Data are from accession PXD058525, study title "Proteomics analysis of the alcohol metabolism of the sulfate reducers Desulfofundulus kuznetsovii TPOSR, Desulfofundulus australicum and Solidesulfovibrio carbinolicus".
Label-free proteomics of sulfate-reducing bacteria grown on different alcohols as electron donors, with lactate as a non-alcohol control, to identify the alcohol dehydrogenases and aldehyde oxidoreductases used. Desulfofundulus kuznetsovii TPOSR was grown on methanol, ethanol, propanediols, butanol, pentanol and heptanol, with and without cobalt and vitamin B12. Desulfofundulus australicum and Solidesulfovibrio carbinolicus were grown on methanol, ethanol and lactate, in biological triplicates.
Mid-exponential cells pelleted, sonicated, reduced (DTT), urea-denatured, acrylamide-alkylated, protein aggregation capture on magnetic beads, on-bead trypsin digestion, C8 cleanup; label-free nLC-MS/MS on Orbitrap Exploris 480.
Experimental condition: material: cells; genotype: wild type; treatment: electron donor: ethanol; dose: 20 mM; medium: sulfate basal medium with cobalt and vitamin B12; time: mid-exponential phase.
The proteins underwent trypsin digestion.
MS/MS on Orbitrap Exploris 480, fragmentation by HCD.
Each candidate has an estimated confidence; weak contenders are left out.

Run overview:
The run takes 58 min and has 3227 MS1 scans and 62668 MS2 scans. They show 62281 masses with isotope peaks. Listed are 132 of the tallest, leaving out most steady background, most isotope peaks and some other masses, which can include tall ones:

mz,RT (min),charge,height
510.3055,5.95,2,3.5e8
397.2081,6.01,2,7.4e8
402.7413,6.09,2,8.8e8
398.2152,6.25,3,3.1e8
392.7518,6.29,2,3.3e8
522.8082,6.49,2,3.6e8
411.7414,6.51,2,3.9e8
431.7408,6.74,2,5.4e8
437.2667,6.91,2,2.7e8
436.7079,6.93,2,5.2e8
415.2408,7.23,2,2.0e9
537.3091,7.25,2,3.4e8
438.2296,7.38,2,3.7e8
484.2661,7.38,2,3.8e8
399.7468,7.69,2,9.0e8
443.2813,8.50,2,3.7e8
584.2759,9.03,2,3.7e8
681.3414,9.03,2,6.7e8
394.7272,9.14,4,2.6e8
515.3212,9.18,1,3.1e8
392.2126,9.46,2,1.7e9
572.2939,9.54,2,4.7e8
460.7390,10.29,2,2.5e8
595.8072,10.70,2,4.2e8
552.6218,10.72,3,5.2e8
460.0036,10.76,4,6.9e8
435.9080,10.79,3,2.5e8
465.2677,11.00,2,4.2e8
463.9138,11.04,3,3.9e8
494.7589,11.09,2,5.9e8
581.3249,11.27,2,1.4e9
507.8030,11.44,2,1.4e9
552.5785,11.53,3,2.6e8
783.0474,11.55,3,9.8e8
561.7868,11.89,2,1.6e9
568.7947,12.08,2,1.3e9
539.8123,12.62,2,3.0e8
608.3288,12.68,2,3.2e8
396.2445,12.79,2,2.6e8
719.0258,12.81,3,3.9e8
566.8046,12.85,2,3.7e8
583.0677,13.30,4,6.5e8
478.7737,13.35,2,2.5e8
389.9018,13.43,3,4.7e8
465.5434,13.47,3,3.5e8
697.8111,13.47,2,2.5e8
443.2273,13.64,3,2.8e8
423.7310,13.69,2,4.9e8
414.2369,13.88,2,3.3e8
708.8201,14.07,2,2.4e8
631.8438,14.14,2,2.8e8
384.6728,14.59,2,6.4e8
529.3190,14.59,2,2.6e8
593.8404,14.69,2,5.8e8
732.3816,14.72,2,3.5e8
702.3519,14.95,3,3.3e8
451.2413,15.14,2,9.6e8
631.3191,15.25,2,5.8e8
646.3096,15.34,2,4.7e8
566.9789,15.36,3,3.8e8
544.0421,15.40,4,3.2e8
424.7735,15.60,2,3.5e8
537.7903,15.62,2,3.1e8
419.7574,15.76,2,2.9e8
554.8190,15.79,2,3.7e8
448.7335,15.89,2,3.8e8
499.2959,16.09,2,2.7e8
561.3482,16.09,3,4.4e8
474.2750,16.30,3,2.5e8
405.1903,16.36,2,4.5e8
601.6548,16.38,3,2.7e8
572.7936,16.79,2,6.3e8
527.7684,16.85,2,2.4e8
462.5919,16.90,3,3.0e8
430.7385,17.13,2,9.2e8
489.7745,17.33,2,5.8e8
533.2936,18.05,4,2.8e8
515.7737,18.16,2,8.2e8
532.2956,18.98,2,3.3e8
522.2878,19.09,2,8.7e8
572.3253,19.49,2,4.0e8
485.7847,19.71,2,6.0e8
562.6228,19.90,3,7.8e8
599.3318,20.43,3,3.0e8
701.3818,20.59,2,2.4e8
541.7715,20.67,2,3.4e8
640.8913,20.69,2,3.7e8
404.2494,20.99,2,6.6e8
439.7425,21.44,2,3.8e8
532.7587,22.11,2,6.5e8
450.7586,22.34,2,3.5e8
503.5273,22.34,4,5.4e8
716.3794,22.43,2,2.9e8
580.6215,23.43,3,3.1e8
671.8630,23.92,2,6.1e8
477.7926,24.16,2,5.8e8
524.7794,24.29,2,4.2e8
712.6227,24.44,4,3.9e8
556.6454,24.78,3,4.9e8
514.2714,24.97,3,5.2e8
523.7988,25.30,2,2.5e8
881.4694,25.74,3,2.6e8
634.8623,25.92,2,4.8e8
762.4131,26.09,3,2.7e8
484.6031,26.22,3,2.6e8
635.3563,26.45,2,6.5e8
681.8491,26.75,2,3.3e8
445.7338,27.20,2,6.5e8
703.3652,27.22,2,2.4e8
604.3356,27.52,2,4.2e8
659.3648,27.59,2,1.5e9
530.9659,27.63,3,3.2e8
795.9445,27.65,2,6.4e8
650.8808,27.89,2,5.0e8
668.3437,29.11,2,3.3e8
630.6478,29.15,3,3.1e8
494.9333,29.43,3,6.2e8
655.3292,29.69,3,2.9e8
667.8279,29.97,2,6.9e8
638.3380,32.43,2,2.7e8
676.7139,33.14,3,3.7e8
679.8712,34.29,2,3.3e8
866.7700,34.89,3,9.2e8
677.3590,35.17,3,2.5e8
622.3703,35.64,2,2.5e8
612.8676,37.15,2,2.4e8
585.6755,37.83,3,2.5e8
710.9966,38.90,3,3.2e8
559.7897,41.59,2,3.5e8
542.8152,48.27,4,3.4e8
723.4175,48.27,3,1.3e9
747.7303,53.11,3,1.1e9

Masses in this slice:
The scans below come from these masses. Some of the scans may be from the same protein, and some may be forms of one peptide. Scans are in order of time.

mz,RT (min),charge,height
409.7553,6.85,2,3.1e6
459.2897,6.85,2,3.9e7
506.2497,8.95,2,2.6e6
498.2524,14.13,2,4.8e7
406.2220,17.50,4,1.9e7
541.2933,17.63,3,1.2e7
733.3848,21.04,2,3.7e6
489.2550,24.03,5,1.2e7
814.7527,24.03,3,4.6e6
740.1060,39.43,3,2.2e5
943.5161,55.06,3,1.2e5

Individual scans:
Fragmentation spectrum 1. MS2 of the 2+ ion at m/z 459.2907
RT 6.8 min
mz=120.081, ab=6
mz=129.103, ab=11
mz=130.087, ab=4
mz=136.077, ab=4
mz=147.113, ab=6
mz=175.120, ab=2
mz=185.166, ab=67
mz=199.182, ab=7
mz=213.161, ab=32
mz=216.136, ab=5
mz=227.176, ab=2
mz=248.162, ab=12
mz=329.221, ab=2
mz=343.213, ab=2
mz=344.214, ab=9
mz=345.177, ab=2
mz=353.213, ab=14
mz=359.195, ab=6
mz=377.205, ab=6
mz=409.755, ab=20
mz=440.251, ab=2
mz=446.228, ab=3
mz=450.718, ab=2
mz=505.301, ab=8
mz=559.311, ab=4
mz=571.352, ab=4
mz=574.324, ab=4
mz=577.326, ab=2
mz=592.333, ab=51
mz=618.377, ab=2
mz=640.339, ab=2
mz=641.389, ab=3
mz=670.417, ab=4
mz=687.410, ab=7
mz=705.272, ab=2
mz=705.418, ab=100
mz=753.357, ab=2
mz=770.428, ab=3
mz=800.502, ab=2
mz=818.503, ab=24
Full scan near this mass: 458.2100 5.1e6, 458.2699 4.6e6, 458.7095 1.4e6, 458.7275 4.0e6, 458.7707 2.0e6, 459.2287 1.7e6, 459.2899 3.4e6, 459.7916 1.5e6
Suggested sequence: VLISKETK (secure, 99%)
Annotated peaks:
ion	m/z
y1 +K	147.113
y2 +T	248.162
y3 +E	377.205
y4 +K	505.301
y5 +S	592.333
y6 +I	705.418
y6^2	353.213
y7 +L	818.503
y7^2	409.755
b2 +VL	213.161
b6	670.417
y1-18	129.103
y1-17	130.087
y3-18	359.195
y5-18	574.324
y6-18	687.410
a2	185.166
internal LI-28	199.182
internal SK	216.136
internal LI	227.176
internal ISK	329.221
internal SKE	345.177
internal SKET	446.228

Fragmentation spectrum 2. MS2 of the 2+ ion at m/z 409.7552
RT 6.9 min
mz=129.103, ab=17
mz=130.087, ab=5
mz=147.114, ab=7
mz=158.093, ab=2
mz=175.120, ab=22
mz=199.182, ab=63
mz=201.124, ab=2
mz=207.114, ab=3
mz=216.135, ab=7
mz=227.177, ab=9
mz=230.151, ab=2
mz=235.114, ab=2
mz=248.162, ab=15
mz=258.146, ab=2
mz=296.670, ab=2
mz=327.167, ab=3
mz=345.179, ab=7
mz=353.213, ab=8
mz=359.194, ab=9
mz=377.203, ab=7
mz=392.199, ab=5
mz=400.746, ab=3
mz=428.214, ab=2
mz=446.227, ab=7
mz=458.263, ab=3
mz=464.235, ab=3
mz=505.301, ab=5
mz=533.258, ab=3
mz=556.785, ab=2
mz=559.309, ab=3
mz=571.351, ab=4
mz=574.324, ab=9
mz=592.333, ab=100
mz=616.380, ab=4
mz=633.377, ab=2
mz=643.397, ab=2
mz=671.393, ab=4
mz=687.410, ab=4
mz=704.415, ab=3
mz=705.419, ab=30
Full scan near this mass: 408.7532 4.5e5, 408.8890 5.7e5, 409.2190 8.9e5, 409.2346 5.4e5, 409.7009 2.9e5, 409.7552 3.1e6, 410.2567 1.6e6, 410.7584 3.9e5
Against scan 1, the neutral mass is about 99.07 Da lighter. The two peak together, so the shorter may have broken off the longer in the ion source. The peaks in common include scan 1's y1, y2, y3, y4, y5, y6 and y6^2. Shifted by that mass: scan 1's b6 to 571.351 (b5 here).
Suggested sequence: LISKETK (secure, 99%)
Annotated peaks:
ion	m/z
y1 +K	147.114
y2 +T	248.162
y3 +E	377.203
y4 +K	505.301
y5 +S	592.333
y5^2	296.670
y6 +I	705.419
y6^2	353.213
b2 +LI	227.177
b5 +SKE	571.351
y1-18	129.103
y1-17	130.087
y2-18	230.151
y3-18	359.194
y5-18	574.324
y6-18	687.410
a2	199.182
precursor-18^2	400.746
internal IS	201.124
internal SK	216.135
internal KE	258.146
internal SKE-18	327.167
internal SKE	345.179
internal SKET	446.227
internal ISKE	458.263

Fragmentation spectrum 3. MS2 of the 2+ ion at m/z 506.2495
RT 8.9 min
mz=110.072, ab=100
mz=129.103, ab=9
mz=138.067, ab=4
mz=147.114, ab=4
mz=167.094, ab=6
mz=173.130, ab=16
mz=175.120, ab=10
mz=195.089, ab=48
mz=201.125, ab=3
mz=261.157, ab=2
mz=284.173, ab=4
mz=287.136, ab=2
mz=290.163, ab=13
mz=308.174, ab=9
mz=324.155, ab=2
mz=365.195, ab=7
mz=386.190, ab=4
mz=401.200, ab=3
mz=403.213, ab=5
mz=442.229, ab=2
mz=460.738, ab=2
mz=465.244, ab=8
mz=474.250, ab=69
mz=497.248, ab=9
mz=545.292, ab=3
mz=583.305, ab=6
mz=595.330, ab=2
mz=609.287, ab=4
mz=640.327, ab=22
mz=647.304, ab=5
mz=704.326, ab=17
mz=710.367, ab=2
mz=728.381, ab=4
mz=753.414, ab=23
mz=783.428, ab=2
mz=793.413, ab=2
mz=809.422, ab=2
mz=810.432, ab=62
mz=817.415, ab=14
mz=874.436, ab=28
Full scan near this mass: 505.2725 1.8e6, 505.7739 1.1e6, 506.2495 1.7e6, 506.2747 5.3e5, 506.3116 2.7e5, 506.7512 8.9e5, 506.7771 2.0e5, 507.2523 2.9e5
Suggested sequence: HGLGPM[Oxidation]PMR (secure, 99%)
Annotated peaks:
ion	m/z
y1 +R	175.120
y3 +PM	403.213
y5 +PM[Oxidation]	647.304
y5^2	324.155
y6 +G	704.326
y7 +L	817.415
y8 +G	874.436
b2 +HG	195.089
b3 +L	308.174
b4 +G	365.195
b6 +PM[Oxidation]	609.287
y3-17	386.190
y5-64	583.305
y6-64	640.327
y7-64	753.414
y8-64	810.432
b3-18	290.163
a2	167.094
precursor-64^2	474.250
precursor-18^2	497.248
H immonium	110.072

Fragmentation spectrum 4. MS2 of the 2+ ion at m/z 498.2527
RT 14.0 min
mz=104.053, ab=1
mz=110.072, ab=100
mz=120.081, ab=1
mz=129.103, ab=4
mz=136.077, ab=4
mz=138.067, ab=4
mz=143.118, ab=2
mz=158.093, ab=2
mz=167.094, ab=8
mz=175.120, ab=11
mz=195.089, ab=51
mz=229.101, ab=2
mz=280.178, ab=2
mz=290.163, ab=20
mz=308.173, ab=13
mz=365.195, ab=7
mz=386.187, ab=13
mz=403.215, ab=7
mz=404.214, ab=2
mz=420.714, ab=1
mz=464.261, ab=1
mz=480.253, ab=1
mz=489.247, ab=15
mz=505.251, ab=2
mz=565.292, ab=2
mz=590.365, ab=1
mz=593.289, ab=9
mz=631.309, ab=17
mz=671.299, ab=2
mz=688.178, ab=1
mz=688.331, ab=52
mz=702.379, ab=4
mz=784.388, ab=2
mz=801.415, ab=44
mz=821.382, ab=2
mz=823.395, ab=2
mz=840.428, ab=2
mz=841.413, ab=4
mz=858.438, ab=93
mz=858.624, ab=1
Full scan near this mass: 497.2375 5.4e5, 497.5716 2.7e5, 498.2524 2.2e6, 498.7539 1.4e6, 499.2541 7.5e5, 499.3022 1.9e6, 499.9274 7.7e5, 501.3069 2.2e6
Against scan 3, this peptide measures about 15.99 Da lighter. The peaks in common include that scan's b2, b3, b4, y1 and y3. Moved by the same mass: scan 3's b6 to 593.289, y5 to 631.309, y6 to 688.331, y7 to 801.415, y8 to 858.438.
Suggested sequence: HGLGPMPMR (secure, 99%)
Annotated peaks:
ion	m/z
y1 +R	175.120
y3 +PM	403.215
y5 +PM	631.309
y6 +G	688.331
y7 +L	801.415
y8 +G	858.438
b2 +HG	195.089
b3 +L	308.173
b4 +G	365.195
b6 +PM	593.289
b8 +PM	821.382
y1-17	158.093
y3-17	386.187
y6-17	671.299
y7-17	784.388
y8-17	841.413
b3-18	290.163
a2	167.094
a3	280.178
a6	565.292
precursor-18^2	489.247
internal PM	229.101
M immonium	104.053
H immonium	110.072

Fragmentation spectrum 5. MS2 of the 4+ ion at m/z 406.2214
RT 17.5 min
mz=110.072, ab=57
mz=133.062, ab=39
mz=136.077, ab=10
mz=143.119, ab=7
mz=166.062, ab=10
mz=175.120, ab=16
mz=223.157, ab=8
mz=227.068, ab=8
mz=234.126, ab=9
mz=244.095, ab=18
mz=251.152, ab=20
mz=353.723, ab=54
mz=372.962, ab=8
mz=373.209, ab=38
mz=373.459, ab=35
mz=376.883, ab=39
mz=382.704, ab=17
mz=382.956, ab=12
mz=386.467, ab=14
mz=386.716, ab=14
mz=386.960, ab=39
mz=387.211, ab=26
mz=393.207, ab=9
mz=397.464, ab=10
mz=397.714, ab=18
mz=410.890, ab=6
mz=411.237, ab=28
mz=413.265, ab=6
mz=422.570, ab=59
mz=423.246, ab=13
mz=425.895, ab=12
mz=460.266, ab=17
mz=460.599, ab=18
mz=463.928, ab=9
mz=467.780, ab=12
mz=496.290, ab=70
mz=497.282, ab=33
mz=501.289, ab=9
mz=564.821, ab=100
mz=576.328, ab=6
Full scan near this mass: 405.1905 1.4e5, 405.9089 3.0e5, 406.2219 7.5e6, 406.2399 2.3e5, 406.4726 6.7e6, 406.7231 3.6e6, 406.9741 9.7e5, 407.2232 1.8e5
Suggested sequence: DQLHHGLDLYVRR (secure, 99%)
Annotated peaks:
ion	m/z
y1 +R	175.120
y5^2	353.723
y6^2 +D	411.237
y7^2 +L	467.780
y8^2 +G	496.290
y9^2 +H	564.821
y9^3	376.883
y10^3 +H	422.570
y11^3 +L	460.266
b2 +DQ	244.095
y3-17	413.265
y4-17	576.328
b2-17	227.068
internal LH-28	223.157
internal LH	251.152
H immonium	110.072
Y immonium	136.077
y11^3 13C	460.599

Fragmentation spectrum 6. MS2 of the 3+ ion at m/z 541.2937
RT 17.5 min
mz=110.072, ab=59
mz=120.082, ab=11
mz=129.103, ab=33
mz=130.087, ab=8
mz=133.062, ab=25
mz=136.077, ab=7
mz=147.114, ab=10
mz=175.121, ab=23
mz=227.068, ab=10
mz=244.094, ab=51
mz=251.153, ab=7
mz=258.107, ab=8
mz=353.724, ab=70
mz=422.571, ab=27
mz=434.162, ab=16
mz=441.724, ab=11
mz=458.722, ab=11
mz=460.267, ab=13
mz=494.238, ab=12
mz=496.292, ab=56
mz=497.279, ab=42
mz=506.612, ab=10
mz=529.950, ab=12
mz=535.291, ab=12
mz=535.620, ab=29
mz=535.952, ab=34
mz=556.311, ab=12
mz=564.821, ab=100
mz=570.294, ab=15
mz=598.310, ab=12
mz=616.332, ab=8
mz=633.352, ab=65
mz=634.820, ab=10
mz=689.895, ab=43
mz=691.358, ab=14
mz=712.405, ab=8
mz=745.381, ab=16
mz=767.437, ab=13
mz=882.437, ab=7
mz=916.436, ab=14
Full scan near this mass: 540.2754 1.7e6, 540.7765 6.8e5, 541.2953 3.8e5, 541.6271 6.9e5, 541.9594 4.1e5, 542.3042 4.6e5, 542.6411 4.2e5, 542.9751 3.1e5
Same neutral mass as scan 5, at another charge and at about the same time. Recurring here: that scan's b2, y1, y5^2, y8^2, y9^2, y10^3 and y11^3.
Suggested sequence: DQLHHGLDLYVRR (secure, 99%)
Annotated peaks:
ion	m/z
y1 +R	175.121
y5^2	353.724
y8^2 +GLD	496.292
y9^2 +H	564.821
y10^2 +H	633.352
y10^3	422.571
y11^2 +L	689.895
y11^3	460.267
b2 +DQ	244.094
b4 +LH	494.238
b8	916.436
b8^2	458.722
y9-17^2	556.311
b2-17	227.068
precursor-18^3	535.291
precursor-17^3	535.620
internal LH	251.153
H immonium	110.072
Y immonium	136.077
precursor-17^3 13C	535.952

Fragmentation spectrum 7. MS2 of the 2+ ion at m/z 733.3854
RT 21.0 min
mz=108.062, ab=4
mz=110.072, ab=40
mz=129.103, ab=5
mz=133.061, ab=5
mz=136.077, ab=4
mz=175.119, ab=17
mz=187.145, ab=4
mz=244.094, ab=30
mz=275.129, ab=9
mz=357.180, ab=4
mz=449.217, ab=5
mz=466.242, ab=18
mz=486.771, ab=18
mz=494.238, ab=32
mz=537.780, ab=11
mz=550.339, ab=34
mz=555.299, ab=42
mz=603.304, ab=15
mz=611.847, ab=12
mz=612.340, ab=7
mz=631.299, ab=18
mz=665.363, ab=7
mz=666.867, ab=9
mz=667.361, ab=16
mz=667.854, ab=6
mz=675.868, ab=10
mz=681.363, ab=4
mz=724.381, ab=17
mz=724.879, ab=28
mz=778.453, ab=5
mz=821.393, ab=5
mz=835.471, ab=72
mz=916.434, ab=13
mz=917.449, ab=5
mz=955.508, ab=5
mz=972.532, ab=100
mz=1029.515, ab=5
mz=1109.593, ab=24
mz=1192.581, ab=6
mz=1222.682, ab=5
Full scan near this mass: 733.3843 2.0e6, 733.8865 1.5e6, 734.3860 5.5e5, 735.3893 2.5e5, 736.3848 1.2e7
Against scan 5, this peptide measures about 156.10 Da lighter. Recurring here: that scan's b2 and y1. Shifted by that mass, divided by the ion's charge: that scan's y9^2 to 486.771 (y8^2 here).
Suggested sequence: DQLHHGLDLYVR (secure, 99%)
Annotated peaks:
ion	m/z
y1 +R	175.119
y4 +LYV	550.339
y5 +D	665.363
y6 +L	778.453
y7 +G	835.471
y8 +H	972.532
y8^2	486.771
y9 +H	1109.593
y9^2	555.299
y10 +L	1222.682
y10^2	611.847
y11^2 +Q	675.868
b2 +DQ	244.094
b3 +L	357.180
b4 +H	494.238
b5 +H	631.299
b8 +GLD	916.434
b9 +L	1029.515
b10 +Y	1192.581
y8-17	955.508
y11-18^2	666.867
y11-17^2	667.361
a4	466.242
a5	603.304
precursor-18^2	724.381
precursor-17^2	724.879
internal HH	275.129
H immonium	110.072
Y immonium	136.077

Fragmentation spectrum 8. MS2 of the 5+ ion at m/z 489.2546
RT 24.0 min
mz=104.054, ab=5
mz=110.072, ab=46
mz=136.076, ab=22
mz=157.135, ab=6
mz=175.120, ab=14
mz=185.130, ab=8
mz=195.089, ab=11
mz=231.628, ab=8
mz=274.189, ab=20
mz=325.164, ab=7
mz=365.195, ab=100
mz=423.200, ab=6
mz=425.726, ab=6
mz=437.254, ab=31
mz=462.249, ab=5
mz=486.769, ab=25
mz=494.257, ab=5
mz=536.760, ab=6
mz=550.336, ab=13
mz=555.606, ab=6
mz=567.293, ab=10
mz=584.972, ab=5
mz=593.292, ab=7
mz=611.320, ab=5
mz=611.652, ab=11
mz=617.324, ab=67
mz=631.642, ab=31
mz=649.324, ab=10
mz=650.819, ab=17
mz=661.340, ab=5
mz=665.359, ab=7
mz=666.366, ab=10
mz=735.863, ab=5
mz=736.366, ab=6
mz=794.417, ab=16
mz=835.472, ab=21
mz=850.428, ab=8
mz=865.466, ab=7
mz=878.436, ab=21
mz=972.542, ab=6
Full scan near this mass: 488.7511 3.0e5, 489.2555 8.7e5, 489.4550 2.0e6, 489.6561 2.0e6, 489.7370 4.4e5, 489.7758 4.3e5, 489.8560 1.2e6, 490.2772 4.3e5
Relative to scan 7, this peptide measures about 976.48 Da heavier. The peaks in common include scan 7's y1, y4, y5, y7 and y8^2.
Suggested sequence: HGLGPMPMRDQLHHGLDLYVR (secure, 99%)
Annotated peaks:
ion	m/z
y1 +R	175.120
y2 +V	274.189
y3 +Y	437.254
y4 +L	550.336
y5 +D	665.359
y7 +GL	835.472
y8^2 +H	486.769
y14^3	584.972
y15^3 +P	617.324
b2 +HG	195.089
b4 +LG	365.195
b5 +P	462.249
b5^2	231.628
b6 +M	593.292
b13^2	735.863
b15^3 +HG	555.606
b17^3 +LD	631.642
precursor^4	611.320
internal HGLD	423.200
M immonium	104.054
H immonium	110.072
Y immonium	136.076
b13^2 13C	736.366

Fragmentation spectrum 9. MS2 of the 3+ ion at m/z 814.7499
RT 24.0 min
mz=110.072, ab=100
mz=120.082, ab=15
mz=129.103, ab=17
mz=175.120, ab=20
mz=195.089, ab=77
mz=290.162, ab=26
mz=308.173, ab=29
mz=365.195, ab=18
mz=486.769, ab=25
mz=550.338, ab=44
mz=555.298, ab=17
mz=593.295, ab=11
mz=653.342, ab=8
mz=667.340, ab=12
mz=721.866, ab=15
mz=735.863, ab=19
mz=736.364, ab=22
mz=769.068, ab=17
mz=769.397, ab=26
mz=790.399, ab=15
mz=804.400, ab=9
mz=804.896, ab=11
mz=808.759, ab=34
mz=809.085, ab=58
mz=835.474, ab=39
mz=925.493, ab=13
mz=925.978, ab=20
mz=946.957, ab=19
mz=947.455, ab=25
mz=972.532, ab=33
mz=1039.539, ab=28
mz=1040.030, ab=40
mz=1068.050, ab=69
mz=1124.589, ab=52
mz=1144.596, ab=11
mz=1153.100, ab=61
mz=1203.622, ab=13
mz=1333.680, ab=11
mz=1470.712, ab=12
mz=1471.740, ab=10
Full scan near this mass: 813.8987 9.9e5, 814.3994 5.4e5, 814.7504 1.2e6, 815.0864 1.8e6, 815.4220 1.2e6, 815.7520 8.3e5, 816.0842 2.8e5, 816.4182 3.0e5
Same neutral mass as scan 8, in a different charge state and at about the same time. Shared peaks include scan 8's b2, b4, b6, b13^2, y1, y4, y7 and y8^2.
Suggested sequence: HGLGPMPMRDQLHHGLDLYVR (secure, 99%)
Annotated peaks:
ion	m/z
y1 +R	175.120
y4 +LYV	550.338
y7 +GLD	835.474
y8 +H	972.532
y8^2	486.769
y9^2 +H	555.298
y15^2	925.493
y17^2 +PM	1039.539
y18^2 +G	1068.050
y19^2 +L	1124.589
y20^2 +G	1153.100
y20^3	769.068
b2 +HG	195.089
b3 +L	308.173
b4 +G	365.195
b6 +PM	593.295
b12	1333.680
b12^2	667.340
b13 +H	1470.712
b13^2	735.863
b14^2 +H	804.400
b17^2 +GLD	946.957
y20-17^2	1144.596
b3-18	290.162
precursor-18^3	808.759
precursor-17^3	809.085
H immonium	110.072
b13^2 13C	736.364
y20^3 13C	769.397
b14^2 13C	804.896
b17^2 13C	947.455

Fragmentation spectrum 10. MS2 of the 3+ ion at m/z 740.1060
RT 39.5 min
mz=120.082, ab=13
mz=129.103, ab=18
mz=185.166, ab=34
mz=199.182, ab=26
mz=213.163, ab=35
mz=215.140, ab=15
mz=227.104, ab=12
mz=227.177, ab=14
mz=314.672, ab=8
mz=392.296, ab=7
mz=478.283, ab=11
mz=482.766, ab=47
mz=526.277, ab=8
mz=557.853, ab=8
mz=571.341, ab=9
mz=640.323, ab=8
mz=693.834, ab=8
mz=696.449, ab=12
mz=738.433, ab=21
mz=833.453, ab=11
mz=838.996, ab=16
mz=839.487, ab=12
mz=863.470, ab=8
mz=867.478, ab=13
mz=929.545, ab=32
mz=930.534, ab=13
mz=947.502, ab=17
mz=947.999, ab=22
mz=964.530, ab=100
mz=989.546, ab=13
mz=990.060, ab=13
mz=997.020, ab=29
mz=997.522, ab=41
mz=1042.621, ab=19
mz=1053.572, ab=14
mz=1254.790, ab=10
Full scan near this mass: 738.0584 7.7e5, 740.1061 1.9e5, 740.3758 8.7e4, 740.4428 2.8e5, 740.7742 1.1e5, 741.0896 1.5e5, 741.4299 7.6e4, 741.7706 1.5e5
Suggested sequence: VLISKETKELIPEFLGFVR (probable, 90%)
Annotated peaks:
ion	m/z
y4	478.283
y6 +FL	738.433
y7 +E	867.478
y8 +P	964.530
y8^2	482.766
b2 +VL	213.163
b10^2	571.341
b11 +I	1254.790
y8-17	947.502
a2	185.166
internal LI-28	199.182
internal PE	227.104
internal LI	227.177
F immonium	120.082

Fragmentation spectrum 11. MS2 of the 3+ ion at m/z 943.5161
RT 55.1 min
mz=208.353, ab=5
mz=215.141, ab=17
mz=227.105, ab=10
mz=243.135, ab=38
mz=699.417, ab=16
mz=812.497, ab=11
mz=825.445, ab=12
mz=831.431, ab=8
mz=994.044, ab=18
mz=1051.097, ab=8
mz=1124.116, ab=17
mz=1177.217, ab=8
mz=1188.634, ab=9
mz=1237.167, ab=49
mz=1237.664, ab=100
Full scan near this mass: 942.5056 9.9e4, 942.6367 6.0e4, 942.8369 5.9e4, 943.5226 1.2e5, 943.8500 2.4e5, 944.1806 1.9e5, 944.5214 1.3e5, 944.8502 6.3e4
Suggested sequence: ELIPEFLGFVRGVVDTEDLPLNISR (probable, 90%)
Annotated peaks:
ion	m/z
y6	699.417
y7 +L	812.497
y18^2	994.044
y20^2 +FL	1124.116
y21^2 +E	1188.634
y22^2 +P	1237.167
b2 +EL	243.135
a2	215.141
internal PE	227.105
y22^2 13C	1237.664

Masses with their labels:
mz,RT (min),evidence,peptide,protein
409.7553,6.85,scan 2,LISKETK,htpG
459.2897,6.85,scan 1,VLISKETK,htpG
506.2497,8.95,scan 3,HGLGPM[Oxidation]PMR,htpG
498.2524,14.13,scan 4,HGLGPMPMR,htpG
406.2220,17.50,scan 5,DQLHHGLDLYVRR,htpG
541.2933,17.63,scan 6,DQLHHGLDLYVRR,htpG
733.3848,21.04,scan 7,DQLHHGLDLYVR,htpG
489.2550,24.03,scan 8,HGLGPMPMRDQLHHGLDLYVR,htpG
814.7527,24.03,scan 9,HGLGPMPMRDQLHHGLDLYVR,htpG
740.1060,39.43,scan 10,VLISKETKELIPEFLGFVR,htpG
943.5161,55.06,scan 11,ELIPEFLGFVRGVVDTEDLPLNISR,htpG

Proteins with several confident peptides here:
- Scans 1, 2, 3, 4, 5, 6, 7, 8, 9, 10 and 11: 8 peptides of Chaperone protein HtpG (htpG, A0A4P6HHB8, Solidesulfovibrio carbinolicus). These scans cover residues 273-327 of its 639 residues.